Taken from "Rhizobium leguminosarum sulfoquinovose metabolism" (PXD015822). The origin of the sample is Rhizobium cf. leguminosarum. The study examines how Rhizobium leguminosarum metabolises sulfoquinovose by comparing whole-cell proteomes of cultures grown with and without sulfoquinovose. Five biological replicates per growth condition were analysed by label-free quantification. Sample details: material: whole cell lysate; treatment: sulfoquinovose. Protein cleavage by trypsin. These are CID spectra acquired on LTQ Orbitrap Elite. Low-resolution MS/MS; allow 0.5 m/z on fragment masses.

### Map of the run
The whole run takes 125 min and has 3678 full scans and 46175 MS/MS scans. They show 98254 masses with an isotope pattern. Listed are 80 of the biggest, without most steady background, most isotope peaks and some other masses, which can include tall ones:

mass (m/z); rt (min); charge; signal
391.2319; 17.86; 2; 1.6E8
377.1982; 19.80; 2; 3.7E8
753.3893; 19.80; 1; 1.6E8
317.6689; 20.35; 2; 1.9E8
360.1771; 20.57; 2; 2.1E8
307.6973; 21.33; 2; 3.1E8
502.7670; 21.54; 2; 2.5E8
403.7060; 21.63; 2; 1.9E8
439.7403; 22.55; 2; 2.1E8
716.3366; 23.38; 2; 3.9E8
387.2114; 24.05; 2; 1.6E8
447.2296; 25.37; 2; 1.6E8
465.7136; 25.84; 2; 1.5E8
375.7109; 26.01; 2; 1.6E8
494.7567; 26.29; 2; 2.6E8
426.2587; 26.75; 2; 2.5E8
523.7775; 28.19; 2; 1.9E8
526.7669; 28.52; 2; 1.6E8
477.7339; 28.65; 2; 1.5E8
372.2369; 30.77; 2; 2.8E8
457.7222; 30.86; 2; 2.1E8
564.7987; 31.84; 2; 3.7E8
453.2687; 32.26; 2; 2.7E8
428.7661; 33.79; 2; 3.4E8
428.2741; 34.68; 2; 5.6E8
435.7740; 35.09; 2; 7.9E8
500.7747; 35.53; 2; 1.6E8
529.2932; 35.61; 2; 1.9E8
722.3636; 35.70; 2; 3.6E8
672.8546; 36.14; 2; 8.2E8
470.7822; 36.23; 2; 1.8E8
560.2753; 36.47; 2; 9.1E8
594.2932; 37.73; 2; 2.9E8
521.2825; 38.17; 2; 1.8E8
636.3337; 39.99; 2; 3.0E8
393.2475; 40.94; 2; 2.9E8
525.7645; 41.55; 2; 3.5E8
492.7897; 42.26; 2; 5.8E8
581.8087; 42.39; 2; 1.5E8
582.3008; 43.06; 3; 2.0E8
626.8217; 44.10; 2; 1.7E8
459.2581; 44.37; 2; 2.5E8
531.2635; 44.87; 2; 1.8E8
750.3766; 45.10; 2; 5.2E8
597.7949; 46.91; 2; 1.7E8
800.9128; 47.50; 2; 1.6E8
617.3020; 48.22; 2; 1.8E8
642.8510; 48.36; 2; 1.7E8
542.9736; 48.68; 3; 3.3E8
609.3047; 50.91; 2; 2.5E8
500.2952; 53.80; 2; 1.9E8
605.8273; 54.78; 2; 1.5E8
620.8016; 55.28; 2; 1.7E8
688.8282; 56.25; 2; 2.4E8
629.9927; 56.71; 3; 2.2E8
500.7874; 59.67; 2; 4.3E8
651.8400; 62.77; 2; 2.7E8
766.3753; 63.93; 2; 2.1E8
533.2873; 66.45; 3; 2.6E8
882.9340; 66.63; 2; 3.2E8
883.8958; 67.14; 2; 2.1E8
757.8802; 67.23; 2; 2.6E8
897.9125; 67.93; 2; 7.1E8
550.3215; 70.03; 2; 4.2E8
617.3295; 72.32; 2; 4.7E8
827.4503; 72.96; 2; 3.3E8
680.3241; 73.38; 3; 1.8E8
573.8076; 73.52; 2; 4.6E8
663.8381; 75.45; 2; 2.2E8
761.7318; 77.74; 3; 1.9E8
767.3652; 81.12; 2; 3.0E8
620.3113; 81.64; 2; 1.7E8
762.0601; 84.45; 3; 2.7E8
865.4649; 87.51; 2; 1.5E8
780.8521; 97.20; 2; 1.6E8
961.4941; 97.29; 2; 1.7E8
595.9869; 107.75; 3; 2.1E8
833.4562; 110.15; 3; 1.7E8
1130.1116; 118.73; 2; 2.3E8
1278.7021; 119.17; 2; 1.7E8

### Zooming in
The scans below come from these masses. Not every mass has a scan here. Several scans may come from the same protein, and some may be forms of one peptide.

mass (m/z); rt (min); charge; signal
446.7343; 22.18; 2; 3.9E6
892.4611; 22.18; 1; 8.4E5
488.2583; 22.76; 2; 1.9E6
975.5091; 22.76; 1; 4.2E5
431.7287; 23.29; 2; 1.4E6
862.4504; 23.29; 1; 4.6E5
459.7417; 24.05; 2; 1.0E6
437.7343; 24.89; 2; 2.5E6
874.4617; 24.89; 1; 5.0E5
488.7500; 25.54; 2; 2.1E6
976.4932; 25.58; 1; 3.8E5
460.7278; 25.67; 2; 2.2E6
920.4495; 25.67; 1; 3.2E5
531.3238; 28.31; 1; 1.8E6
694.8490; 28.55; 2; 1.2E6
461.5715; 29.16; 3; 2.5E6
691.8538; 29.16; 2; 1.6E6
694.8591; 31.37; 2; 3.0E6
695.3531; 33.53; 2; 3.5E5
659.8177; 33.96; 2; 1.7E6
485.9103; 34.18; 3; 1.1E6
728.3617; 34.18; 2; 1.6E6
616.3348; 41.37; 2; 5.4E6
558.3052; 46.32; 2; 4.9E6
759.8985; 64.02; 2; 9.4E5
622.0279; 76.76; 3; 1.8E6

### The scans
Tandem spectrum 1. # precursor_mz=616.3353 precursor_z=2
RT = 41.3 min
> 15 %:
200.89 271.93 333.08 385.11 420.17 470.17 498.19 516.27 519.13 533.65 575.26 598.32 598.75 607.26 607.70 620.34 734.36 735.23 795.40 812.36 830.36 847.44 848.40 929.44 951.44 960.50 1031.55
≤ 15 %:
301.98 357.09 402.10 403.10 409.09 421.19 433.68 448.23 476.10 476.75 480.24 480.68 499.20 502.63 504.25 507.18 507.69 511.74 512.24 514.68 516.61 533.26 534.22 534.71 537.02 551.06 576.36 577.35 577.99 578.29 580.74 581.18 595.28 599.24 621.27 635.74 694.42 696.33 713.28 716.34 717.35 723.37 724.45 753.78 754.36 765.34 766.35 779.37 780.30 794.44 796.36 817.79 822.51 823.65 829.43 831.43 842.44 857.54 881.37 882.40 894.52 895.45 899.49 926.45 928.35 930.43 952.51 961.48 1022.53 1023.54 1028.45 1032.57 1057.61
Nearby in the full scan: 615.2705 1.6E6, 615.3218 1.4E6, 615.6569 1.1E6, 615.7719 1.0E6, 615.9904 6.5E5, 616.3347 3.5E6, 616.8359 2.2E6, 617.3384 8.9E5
Match: AEALLNTVSGTR
How sure: very high, 99%
Assigned peaks:
  200.89 b2
  271.93 b3
  333.08 y3
  357.09 a4
  385.11 b4
  402.10 y4-H2O
  420.17 y4
  421.19 y4 13C
  470.17 a5
  480.24 b5-H2O
  480.68 y9 2+
  498.19 b5
  499.20 b5 13C
  516.27 y10 2+
  519.13 y5
  580.74 y11 2+
  595.28 b6-NH3
  607.26 precursor-H2O 2+
  620.34 y6
  621.27 y6 13C
  696.33 b7-NH3
  713.28 b7
  716.34 y7-H2O
  734.36 y7
  735.23 y7 13C
  794.44 b8-H2O
  795.40 b8-NH3
  796.36 b8-NH3 13C
  812.36 b8
  829.43 y8-H2O
  830.36 y8-NH3
  831.43 y8-NH3 13C
  847.44 y8
  848.40 y8 13C
  881.37 b9-H2O
  899.49 b9
  960.50 y9
  961.48 y9 13C
  1031.55 y10
  1032.57 y10 13C
  1057.61 b11

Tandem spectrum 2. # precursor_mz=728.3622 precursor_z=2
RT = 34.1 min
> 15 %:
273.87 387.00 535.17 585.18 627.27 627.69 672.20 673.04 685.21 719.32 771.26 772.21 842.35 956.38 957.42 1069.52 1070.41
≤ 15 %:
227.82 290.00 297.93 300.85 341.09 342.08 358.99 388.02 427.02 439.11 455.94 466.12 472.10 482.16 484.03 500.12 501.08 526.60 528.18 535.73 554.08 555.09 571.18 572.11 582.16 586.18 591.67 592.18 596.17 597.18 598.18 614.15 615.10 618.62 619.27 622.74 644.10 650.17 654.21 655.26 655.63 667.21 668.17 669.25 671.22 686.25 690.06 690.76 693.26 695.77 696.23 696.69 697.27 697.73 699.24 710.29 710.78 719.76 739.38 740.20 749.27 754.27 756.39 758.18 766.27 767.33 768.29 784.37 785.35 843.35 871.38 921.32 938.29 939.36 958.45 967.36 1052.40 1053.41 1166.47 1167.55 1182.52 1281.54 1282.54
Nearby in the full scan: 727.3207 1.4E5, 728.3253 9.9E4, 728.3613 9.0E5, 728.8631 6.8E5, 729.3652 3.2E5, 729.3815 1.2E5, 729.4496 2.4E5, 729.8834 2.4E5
Match: SDAIINAVSGTHDR
How sure: very high, 99%
Assigned peaks:
  273.87 b3
  290.00 y2
  387.00 b4
  388.02 b4 13C
  427.02 y3
  472.10 a5
  482.16 b5-H2O
  500.12 b5
  501.08 b5 13C
  528.18 y4
  535.17 y10 2+
  585.18 y5
  586.18 y5 13C
  591.67 y11 2+
  596.17 b6-H2O
  597.18 b6-NH3
  598.18 b6-NH3 13C
  614.15 b6
  615.10 b6 13C
  627.27 y12 2+
  654.21 y6-H2O
  667.21 b7-H2O
  668.17 b7-NH3
  669.25 b7-NH3 13C
  672.20 y6
  673.04 y6 13C
  685.21 b7
  686.25 b7 13C
  719.32 precursor-H2O 2+
  754.27 y7-NH3
  766.27 b8-H2O
  767.33 b8-NH3
  768.29 b8-NH3 13C
  771.26 y7
  772.21 y7 13C
  784.37 b8
  785.35 b8 13C
  842.35 y8
  843.35 y8 13C
  871.38 b9
  938.29 y9-H2O
  939.36 y9-NH3
  956.38 y9
  957.42 y9 13C
  1052.40 y10-NH3
  1053.41 y10-NH3 13C
  1069.52 y10
  1070.41 y10 13C
  1166.47 b12
  1167.55 b12 13C
  1182.52 y11
  1281.54 b13
  1282.54 b13 13C

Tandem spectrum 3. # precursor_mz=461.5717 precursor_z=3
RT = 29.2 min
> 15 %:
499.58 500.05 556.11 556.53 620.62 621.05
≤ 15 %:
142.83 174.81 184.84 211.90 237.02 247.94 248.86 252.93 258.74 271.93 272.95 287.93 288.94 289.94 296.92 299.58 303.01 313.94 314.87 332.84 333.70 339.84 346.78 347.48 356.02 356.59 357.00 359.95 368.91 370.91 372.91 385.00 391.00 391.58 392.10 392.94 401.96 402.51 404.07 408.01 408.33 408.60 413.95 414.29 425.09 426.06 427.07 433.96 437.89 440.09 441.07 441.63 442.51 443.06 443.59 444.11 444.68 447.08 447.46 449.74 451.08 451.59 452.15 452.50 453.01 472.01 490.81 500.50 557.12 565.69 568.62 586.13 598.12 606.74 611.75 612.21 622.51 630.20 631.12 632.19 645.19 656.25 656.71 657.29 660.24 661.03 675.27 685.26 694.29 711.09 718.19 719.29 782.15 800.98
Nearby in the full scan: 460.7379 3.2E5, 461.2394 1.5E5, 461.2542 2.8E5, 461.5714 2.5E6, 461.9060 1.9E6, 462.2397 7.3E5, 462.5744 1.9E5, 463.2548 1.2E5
Match: AAEISEALGTAHGR
How sure: very high, 99%
Assigned peaks:
  142.83 b2
  271.93 b3
  356.02 y7 2+
  385.00 b4
  391.58 y8 2+
  440.09 y4
  447.08 y9-H2O 2+
  499.58 y10 2+
  556.11 y11 2+
  598.12 y6
  611.75 y12-H2O 2+
  620.62 y12 2+
  656.25 y13 2+

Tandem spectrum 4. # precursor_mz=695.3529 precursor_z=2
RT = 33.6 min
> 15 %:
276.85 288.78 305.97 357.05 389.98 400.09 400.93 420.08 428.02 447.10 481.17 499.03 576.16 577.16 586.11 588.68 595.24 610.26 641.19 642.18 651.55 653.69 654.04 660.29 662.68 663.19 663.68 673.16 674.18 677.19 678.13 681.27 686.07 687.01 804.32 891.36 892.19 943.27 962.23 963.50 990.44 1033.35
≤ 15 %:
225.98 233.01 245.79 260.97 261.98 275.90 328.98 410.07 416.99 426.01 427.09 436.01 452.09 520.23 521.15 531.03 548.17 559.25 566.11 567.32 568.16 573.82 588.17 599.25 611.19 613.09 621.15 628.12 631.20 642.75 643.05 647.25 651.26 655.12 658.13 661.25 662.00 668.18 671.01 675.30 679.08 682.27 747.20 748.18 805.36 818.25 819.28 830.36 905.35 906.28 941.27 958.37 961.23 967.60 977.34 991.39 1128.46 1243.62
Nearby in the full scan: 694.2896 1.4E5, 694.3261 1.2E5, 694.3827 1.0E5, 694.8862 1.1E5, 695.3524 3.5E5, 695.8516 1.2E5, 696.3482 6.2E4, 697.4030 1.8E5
Match: ATAIAASLN(+0.98)EGQSR
How sure: very high, 98%
Assigned peaks:
  225.98 b3-H2O
  357.05 b4
  389.98 y3
  400.09 a5
  410.07 b5-H2O
  428.02 b5
  447.10 y4
  481.17 b6-H2O
  499.03 b6
  568.16 b7-H2O
  573.82 y11 2+
  576.16 y5
  577.16 y5 13C
  586.11 b7
  660.29 y13 2+
  674.18 y6-NH3
  675.30 y6-NH3 13C
  681.27 b8-H2O
  682.27 b8-H2O 13C
  686.07 precursor-H2O 2+
  804.32 y7
  805.36 y7 13C
  891.36 y8
  892.19 y8 13C
  943.27 b10
  962.23 y9
  1033.35 y10
  1128.46 b12

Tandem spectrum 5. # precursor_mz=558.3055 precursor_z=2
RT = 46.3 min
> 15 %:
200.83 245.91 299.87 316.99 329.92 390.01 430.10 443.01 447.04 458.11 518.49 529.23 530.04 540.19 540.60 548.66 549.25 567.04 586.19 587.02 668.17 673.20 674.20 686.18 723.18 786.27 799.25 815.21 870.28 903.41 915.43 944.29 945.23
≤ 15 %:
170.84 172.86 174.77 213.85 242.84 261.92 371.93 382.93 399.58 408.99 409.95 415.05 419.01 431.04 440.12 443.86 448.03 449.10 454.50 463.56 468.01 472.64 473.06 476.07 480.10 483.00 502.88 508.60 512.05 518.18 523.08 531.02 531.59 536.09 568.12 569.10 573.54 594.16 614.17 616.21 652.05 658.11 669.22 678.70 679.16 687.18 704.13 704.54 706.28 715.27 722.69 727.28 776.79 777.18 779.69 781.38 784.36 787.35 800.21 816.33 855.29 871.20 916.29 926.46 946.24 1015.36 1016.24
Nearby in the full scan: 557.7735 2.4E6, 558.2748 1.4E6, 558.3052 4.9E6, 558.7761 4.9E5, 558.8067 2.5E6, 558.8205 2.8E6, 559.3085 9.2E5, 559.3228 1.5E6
Match: AEELSGVLAAR
How sure: very high, 99%
Assigned peaks:
  172.86 a2
  200.83 b2
  245.91 y2
  316.99 y3
  329.92 b3
  415.05 a4
  430.10 y4
  431.04 y4 13C
  443.01 b4
  443.86 b4 13C
  458.11 y9 2+
  512.05 b5-H2O
  529.23 y5
  530.04 b5
  531.02 b5 13C
  549.25 precursor-H2O 2+
  586.19 y6
  658.11 a7
  668.17 b7-H2O
  669.22 b7-H2O 13C
  673.20 y7
  674.20 y7 13C
  686.18 b7
  687.18 b7 13C
  786.27 y8
  787.35 y8 13C
  799.25 b8
  800.21 b8 13C
  870.28 b9
  871.20 b9 13C
  915.43 y9
  916.29 y9 13C

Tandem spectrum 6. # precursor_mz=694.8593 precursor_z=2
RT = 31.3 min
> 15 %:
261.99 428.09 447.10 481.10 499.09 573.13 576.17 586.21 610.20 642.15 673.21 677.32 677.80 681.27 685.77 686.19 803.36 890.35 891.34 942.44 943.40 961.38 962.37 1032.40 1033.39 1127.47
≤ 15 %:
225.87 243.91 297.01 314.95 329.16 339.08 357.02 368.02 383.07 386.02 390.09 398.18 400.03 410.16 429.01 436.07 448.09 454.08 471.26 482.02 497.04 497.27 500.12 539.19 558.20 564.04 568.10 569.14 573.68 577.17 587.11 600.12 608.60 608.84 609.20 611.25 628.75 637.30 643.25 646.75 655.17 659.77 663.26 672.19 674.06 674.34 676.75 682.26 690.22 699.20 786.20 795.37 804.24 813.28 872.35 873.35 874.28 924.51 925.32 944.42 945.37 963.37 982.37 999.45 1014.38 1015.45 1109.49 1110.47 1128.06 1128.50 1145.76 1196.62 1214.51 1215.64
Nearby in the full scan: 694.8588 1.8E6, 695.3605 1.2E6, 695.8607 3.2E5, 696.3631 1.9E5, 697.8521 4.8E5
Against scan 4, this peptide measures about 0.99 Da lighter. The peaks in common include that scan's b4, b5, b6, b7, y3, y4 and y5.
Match: ATAIAASLNEGQSR
How sure: very high, 99%
Assigned peaks:
  261.99 y2
  329.16 a4
  339.08 b4-H2O
  357.02 b4
  390.09 y3
  410.16 b5-H2O
  428.09 b5
  429.01 b5 13C
  447.10 y4
  448.09 y4 13C
  471.26 a6
  481.10 b6-H2O or y9 2+
  499.09 b6
  500.12 b6 13C
  576.17 y5
  577.17 y5 13C
  586.21 b7
  587.11 b7 13C
  608.84 y12 2+
  672.19 y6-H2O
  673.21 y6-NH3
  674.06 y6-NH3 13C
  681.27 b8-H2O
  682.26 b8-H2O 13C
  685.77 precursor-H2O 2+
  690.22 y6
  699.20 b8
  795.37 b9-H2O
  803.36 y7
  804.24 y7 13C
  813.28 b9
  872.35 y8-H2O
  873.35 y8-NH3
  874.28 y8-NH3 13C
  890.35 y8
  891.34 y8 13C
  925.32 b10-NH3
  942.44 b10
  943.40 y9-H2O
  944.42 y9-H2O 13C
  961.38 y9
  962.37 y9 13C
  982.37 b11-NH3
  999.45 b11
  1014.38 y10-H2O
  1032.40 y10
  1033.39 y10 13C
  1109.49 b12-H2O
  1127.47 b12
  1214.51 b13
  1215.64 b13 13C

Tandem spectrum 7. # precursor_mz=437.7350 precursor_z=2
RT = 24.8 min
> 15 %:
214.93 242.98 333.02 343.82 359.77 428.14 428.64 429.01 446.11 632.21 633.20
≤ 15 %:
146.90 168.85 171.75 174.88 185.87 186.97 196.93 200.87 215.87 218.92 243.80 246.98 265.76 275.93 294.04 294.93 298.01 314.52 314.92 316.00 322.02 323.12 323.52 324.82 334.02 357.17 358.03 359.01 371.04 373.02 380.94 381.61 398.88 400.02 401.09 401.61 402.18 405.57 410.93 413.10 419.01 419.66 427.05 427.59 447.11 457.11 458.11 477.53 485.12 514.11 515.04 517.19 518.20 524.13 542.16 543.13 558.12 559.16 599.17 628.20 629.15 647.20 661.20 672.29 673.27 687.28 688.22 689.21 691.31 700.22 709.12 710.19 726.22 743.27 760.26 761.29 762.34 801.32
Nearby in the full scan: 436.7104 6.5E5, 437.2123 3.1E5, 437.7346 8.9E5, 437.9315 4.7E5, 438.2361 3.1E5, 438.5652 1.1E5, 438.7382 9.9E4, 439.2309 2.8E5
Match: IEDALGTR
How sure: very high, 99%
Assigned peaks:
  174.88 y1
  214.93 a2
  242.98 b2
  275.93 y2
  333.02 y3
  358.03 b3
  401.09 a4
  428.14 y4-H2O
  428.64 precursor-H2O 2+
  446.11 y4
  447.11 y4 13C
  517.19 y5
  518.20 y5 13C
  542.16 b5
  543.13 b5 13C
  599.17 b6
  632.21 y6
  633.20 y6 13C
  743.27 y7-H2O
  761.29 y7
  762.34 y7 13C

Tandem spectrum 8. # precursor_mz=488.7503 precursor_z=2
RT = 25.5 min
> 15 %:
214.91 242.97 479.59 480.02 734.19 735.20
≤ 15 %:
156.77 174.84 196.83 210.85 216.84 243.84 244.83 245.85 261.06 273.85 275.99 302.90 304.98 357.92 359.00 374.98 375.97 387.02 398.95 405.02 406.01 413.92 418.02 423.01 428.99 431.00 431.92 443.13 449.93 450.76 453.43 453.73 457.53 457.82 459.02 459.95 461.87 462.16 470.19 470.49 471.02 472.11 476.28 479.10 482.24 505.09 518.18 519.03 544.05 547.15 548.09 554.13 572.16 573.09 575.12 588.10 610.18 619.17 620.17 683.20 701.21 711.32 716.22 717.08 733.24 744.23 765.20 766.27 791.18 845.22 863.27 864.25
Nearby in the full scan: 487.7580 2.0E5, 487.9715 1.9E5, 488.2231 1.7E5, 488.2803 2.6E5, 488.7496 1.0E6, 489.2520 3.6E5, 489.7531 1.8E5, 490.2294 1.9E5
Match: IEDTLETR
How sure: very high, 99%
Assigned peaks:
  174.84 y1
  214.91 a2
  242.97 b2
  275.99 y2
  357.92 b3
  359.00 b3 13C
  405.02 y3
  406.01 y3 13C
  459.02 b4
  459.95 b4 13C
  479.59 precursor-H2O 2+
  518.18 y4
  519.03 y4 13C
  572.16 b5
  573.09 b5 13C
  619.17 y5
  620.17 y5 13C
  701.21 b6
  716.22 y6-H2O
  717.08 y6-H2O 13C
  734.19 y6
  735.20 y6 13C
  845.22 y7-H2O
  863.27 y7
  864.25 y7 13C

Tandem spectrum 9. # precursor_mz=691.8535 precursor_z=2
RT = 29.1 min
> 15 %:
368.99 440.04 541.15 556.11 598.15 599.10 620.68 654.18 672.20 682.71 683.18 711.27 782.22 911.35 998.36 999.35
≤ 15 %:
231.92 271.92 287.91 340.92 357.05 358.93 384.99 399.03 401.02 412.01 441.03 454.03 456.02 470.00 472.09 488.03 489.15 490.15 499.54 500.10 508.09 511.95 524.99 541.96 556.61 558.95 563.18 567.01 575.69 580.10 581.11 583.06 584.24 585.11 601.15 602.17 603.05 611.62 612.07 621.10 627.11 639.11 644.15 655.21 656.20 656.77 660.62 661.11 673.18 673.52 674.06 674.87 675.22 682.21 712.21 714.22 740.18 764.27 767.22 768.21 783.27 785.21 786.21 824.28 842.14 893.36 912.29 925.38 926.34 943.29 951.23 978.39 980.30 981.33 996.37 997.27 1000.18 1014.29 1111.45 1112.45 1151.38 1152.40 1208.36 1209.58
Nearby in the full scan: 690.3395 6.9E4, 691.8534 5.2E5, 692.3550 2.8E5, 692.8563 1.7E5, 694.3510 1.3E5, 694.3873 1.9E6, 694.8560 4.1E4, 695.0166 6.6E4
The same neutral mass as scan 3, in a different charge state and at about the same time. Shared peaks include scan 3's b3, b4, y4, y6, y10 2+, y11 2+, y12 2+ and y13 2+.
Match: AAEISEALGTAHGR
How sure: very high, 99%
Assigned peaks:
  231.92 y2
  271.92 b3
  357.05 a4
  368.99 y3
  384.99 b4
  440.04 y4
  441.03 y4 13C
  454.03 b5-H2O
  472.09 b5
  499.54 y10 2+
  541.15 y5
  541.96 y5 13C
  556.11 y11 2+
  580.10 y6-H2O
  583.06 b6-H2O
  598.15 y6
  599.10 y6 13C
  601.15 b6
  602.17 b6 13C
  620.68 y12 2+
  644.15 a7
  654.18 b7-H2O
  655.21 b7-H2O 13C
  656.20 y13 2+
  672.20 b7
  673.18 b7 13C
  682.71 precursor-H2O 2+
  711.27 y7
  712.21 y7 13C
  764.27 y8-H2O
  767.22 b8-H2O
  768.21 b8-H2O 13C
  782.22 y8
  783.27 y8 13C
  785.21 b8
  786.21 b8 13C
  824.28 b9-H2O
  893.36 y9-H2O
  911.35 y9
  912.29 y9 13C
  925.38 b10-H2O
  926.34 b10-H2O 13C
  943.29 b10
  980.30 y10-H2O
  996.37 b11-H2O
  997.27 b11-H2O 13C
  998.36 y10
  999.35 y10 13C
  1014.29 b11
  1111.45 y11
  1112.45 y11 13C
  1151.38 b12
  1152.40 b12 13C
  1208.36 b13

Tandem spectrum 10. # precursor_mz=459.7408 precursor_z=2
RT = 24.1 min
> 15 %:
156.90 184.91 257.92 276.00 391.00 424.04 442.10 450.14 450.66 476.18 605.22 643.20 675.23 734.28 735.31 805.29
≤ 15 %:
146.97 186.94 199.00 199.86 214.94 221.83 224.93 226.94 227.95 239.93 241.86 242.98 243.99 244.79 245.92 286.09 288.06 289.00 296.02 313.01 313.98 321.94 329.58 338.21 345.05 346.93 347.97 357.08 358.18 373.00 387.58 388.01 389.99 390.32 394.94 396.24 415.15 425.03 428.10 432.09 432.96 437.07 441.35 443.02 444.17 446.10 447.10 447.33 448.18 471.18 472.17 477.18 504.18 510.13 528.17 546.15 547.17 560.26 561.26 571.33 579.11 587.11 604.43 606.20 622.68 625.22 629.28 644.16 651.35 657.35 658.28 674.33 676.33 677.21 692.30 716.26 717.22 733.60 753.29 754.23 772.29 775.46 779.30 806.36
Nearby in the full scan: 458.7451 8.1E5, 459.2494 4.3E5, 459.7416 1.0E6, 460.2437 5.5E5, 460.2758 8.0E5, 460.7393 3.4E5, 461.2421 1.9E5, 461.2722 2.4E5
Match: LAETLDEK
How sure: very high, 99%
Assigned peaks:
  146.97 y1
  156.90 a2
  184.91 b2
  276.00 y2
  286.09 a3
  296.02 b3-H2O
  313.98 b3
  373.00 y3-H2O
  391.00 y3
  415.15 b4
  450.66 precursor-H2O 2+
  504.18 y4
  510.13 b5-H2O
  528.17 b5
  605.22 y5
  606.20 y5 13C
  625.22 b6-H2O
  643.20 b6
  644.16 b6 13C
  716.26 y6-H2O
  734.28 y6
  735.31 y6 13C
  772.29 b7
  805.29 y7
  806.36 y7 13C

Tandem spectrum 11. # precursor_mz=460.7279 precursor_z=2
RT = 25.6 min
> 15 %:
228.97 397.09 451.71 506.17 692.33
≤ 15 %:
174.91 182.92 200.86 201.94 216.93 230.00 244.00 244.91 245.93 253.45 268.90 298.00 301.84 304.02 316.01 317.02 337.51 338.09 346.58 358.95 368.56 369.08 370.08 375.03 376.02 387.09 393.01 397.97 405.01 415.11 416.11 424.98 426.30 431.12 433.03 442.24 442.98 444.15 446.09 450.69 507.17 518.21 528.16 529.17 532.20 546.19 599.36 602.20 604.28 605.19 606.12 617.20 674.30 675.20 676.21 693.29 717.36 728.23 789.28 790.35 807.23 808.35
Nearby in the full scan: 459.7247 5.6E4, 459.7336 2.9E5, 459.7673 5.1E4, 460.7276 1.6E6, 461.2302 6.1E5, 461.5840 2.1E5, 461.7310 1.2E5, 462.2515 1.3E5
Match: IDSVMAER
How sure: very high, 99%
Assigned peaks:
  174.91 y1
  228.97 b2
  304.02 y2
  316.01 b3
  337.51 y6-H2O 2+
  346.58 y6 2+
  375.03 y3
  376.02 y3 13C
  397.09 b4-H2O
  397.97 b4-H2O 13C
  415.11 b4
  416.11 b4 13C
  451.71 precursor-H2O 2+
  506.17 y4
  507.17 y4 13C
  528.16 b5-H2O
  529.17 b5-H2O 13C
  546.19 b5
  605.19 y5
  606.12 y5 13C
  674.30 y6-H2O
  675.20 y6-NH3
  676.21 y6-NH3 13C
  692.33 y6
  693.29 y6 13C
  789.28 y7-H2O
  790.35 y7-H2O 13C
  807.23 y7
  808.35 y7 13C

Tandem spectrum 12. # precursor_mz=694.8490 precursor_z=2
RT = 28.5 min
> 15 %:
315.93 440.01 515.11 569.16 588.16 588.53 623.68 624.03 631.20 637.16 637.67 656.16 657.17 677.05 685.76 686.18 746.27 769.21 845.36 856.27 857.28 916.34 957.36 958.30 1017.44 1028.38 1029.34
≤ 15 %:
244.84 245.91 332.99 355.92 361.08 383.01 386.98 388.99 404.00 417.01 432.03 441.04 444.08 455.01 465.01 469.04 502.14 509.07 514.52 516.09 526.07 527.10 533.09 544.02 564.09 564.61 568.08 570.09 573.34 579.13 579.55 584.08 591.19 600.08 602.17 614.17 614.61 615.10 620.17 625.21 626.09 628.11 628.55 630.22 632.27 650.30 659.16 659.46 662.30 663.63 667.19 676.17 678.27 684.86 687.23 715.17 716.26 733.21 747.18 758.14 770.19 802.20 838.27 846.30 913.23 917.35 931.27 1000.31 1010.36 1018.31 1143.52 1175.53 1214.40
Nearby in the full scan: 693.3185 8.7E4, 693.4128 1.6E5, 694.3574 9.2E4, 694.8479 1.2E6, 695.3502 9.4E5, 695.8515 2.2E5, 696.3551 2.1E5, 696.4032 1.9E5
Match: AAAFATSLSEGHAR
How sure: very high, 99%
Assigned peaks:
  332.99 a4
  361.08 b4
  383.01 y3
  404.00 a5
  432.03 b5
  440.01 y4
  441.04 y4 13C
  515.11 b6-H2O
  533.09 b6
  569.16 y5
  570.09 y5 13C
  588.16 y11 2+
  602.17 b7-H2O
  620.17 b7
  623.68 y12 2+
  656.16 y6
  657.17 y6 13C
  659.16 y13 2+
  685.76 precursor-H2O 2+
  715.17 b8-H2O
  716.26 b8-H2O 13C
  733.21 b8
  769.21 y7
  770.19 y7 13C
  802.20 b9-H2O
  838.27 y8-H2O
  856.27 y8
  857.28 y8 13C
  931.27 b10-H2O
  957.36 y9
  958.30 y9 13C
  1010.36 y10-H2O
  1028.38 y10
  1029.34 y10 13C
  1143.52 b12
  1175.53 y11
  1214.40 b13

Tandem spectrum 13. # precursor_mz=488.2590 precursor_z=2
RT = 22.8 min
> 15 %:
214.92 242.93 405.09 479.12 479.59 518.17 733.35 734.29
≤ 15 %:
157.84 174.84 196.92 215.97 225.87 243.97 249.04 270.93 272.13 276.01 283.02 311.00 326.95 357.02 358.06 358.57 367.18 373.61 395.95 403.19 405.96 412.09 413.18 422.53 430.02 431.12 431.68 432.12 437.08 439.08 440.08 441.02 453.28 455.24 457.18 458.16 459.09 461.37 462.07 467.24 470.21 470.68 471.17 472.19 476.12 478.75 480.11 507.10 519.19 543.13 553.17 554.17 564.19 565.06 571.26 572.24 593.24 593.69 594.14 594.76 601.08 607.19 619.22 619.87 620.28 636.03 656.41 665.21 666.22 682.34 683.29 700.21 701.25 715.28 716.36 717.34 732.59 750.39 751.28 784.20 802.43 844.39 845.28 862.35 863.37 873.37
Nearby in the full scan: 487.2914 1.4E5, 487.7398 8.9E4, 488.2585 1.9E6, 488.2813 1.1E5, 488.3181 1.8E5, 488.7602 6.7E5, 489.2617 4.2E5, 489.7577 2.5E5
Match: IENTLETR
How sure: very high, 99%
Assigned peaks:
  214.92 a2
  242.93 b2
  276.01 y2
  357.02 b3
  367.18 y6 2+
  405.09 y3
  405.96 y3 13C
  431.68 y7 2+
  440.08 b4-H2O
  458.16 b4
  459.09 b4 13C
  479.12 precursor-H2O 2+
  518.17 y4
  519.19 y4 13C
  553.17 b5-H2O
  571.26 b5
  572.24 b5 13C
  619.22 y5
  683.29 b6-NH3
  700.21 b6
  701.25 b6 13C
  715.28 y6-H2O
  733.35 y6
  734.29 y6 13C
  862.35 y7
  863.37 y7 13C

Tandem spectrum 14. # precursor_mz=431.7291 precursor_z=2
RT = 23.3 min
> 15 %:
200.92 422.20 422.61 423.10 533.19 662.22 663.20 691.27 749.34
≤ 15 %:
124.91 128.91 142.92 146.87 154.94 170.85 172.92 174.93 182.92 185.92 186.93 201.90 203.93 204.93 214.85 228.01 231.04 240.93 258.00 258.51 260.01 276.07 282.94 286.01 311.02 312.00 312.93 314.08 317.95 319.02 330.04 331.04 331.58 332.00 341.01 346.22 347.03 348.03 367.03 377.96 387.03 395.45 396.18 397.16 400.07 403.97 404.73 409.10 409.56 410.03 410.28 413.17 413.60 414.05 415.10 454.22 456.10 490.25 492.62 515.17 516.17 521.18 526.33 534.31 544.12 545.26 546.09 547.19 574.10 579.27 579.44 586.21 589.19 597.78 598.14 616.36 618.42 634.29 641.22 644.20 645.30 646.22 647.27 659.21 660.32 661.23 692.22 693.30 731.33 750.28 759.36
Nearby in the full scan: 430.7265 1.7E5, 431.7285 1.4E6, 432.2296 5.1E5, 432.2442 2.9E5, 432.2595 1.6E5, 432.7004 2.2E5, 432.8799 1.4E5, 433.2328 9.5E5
Match: LSETLDGK
How sure: high, 90%
Assigned peaks:
  172.92 a2
  182.92 b2-H2O
  200.92 b2
  203.93 y2
  312.00 b3-H2O
  319.02 y3
  331.58 y6 2+
  413.17 b4-H2O
  414.05 y4-H2O or b4-NH3
  422.61 precursor-H2O 2+
  515.17 y5-H2O
  533.19 y5
  534.31 y5 13C
  544.12 b5
  641.22 b6-H2O
  644.20 y6-H2O
  659.21 b6
  660.32 b6 13C
  662.22 y6
  663.20 y6 13C
  731.33 y7-H2O
  749.34 y7
  750.28 y7 13C

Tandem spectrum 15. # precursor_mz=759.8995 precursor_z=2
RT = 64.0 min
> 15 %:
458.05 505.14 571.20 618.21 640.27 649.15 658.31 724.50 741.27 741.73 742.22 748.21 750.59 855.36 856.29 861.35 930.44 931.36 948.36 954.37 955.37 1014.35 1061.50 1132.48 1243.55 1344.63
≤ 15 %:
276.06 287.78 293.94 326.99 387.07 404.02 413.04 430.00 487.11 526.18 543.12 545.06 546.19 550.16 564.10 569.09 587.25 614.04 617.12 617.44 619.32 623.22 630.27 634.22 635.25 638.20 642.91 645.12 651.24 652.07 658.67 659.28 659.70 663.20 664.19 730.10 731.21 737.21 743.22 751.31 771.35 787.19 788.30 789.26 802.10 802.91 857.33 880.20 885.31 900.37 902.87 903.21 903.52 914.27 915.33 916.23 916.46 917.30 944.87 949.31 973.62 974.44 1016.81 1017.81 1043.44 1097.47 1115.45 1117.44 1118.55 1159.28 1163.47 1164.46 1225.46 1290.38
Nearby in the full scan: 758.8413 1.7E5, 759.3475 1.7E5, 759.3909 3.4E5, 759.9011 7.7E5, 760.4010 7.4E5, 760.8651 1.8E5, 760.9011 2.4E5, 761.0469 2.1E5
Match: AMALAISLNETQTR
How sure: very high, 99%
Assigned peaks:
  276.06 y2
  387.07 b4
  404.02 y3
  458.05 b5
  487.11 y4-H2O
  505.14 y4
  571.20 b6
  623.22 y11 2+
  630.27 a7
  634.22 y5
  640.27 b7-H2O
  658.31 b7
  724.50 y13 2+
  731.21 y6-NH3
  748.21 y6
  771.35 b8
  861.35 y7
  885.31 b9
  948.36 y8
  949.31 y8 13C
  1014.35 b10
  1043.44 y9-H2O
  1061.50 y9
  1097.47 b11-H2O
  1115.45 b11
  1132.48 y10
  1225.46 b12-H2O
  1243.55 b12
  1344.63 b13

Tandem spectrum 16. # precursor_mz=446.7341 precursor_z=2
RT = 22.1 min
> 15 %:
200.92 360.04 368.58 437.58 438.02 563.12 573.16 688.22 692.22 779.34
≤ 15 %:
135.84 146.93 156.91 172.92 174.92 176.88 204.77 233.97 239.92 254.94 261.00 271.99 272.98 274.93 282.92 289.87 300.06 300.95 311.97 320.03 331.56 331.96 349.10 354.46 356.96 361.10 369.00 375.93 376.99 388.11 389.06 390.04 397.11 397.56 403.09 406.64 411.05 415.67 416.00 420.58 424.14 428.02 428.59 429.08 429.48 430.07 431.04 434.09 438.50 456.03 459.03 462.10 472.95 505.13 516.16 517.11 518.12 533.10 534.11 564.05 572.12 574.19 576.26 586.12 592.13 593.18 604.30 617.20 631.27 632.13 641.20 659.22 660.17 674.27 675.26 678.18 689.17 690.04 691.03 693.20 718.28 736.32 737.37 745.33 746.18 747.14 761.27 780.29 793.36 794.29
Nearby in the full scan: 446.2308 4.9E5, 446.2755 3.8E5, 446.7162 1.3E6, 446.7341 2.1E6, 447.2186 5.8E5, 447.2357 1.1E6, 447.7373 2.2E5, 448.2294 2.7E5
Match: LSETLDSK
How sure: high, 95%
Assigned peaks:
  146.93 y1
  200.92 b2
  233.97 y2
  311.97 b3-H2O
  331.96 y3-NH3
  349.10 y3
  403.09 a4
  437.58 precursor-H2O 2+
  462.10 y4
  516.16 a5
  563.12 y5
  564.05 y5 13C
  641.20 b6-H2O
  659.22 b6
  660.17 b6 13C
  692.22 y6
  693.20 y6 13C
  779.34 y7
  780.29 y7 13C

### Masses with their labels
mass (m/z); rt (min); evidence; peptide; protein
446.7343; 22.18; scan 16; LSETLDSK; Apolipoprotein A1/A4/E domain-containing protein (A0A7Y2R601)
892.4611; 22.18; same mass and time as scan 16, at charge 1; LSETLDSK; Apolipoprotein A1/A4/E domain-containing protein (A0A7Y2R601)
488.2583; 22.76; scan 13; IENTLETR; Apolipoprotein A1/A4/E domain-containing protein (A0A7Y2R601)
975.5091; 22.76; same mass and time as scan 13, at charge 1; IENTLETR; Apolipoprotein A1/A4/E domain-containing protein (A0A7Y2R601)
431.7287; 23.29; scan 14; LSETLDGK; Apolipoprotein A1/A4/E domain-containing protein (A0A7Y2R601)
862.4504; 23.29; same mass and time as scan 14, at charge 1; LSETLDGK; Apolipoprotein A1/A4/E domain-containing protein (A0A7Y2R601)
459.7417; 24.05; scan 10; LAETLDEK; Apolipoprotein A1/A4/E domain-containing protein (A0A7Y2R601)
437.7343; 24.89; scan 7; IEDALGTR; Apolipoprotein A1/A4/E domain-containing protein (A0A7Y2R601)
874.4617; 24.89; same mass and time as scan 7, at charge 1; IEDALGTR; Apolipoprotein A1/A4/E domain-containing protein (A0A7Y2R601)
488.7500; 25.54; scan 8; IEDTLETR; Apolipoprotein A1/A4/E domain-containing protein (A0A7Y2R601)
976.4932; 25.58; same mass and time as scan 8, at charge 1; IEDTLETR; Apolipoprotein A1/A4/E domain-containing protein (A0A7Y2R601)
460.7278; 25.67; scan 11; IDSVMAER; Apolipoprotein A1/A4/E domain-containing protein (A0A7Y2R601)
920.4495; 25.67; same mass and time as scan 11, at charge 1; IDSVMAER; Apolipoprotein A1/A4/E domain-containing protein (A0A7Y2R601)
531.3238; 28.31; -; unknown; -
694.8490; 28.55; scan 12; AAAFATSLSEGHAR; Apolipoprotein A1/A4/E domain-containing protein (A0A7Y2R601)
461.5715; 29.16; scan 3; AAEISEALGTAHGR; Apolipoprotein A1/A4/E domain-containing protein (A0A7Y2R601)
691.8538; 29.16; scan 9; AAEISEALGTAHGR; Apolipoprotein A1/A4/E domain-containing protein (A0A7Y2R601)
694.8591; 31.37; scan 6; ATAIAASLNEGQSR; Apolipoprotein A1/A4/E domain-containing protein (A0A7Y2R601)
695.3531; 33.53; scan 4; ATAIAASLN(+0.98)EGQSR; Apolipoprotein A1/A4/E domain-containing protein (A0A7Y2R601)
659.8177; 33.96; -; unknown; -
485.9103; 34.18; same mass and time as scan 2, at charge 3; SDAIINAVSGTHDR; Apolipoprotein A1/A4/E domain-containing protein (A0A7Y2R601)
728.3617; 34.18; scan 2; SDAIINAVSGTHDR; Apolipoprotein A1/A4/E domain-containing protein (A0A7Y2R601)
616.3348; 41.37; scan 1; AEALLNTVSGTR; Apolipoprotein A1/A4/E domain-containing protein (A0A7Y2R601)
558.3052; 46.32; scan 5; AEELSGVLAAR; Apolipoprotein A1/A4/E domain-containing protein (A0A7Y2R601)
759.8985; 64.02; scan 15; AMALAISLNETQTR; Apolipoprotein A1/A4/E domain-containing protein (A0A7Y2R601)
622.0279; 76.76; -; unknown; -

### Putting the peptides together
- Scans 1, 2, 3, 4, 5, 6, 7, 8, 9, 10, 11, 12, 13, 14, 15 and 16: 14 peptides of Apolipoprotein A1/A4/E domain-containing protein (HLI17_17240, A0A7Y2R601, Rhizobium laguerreae). These scans cover residues 638-670, 693-714, 729-736, 751-758, 773-792, 839-868, 891-904 and 979-992 of its 2330 residues.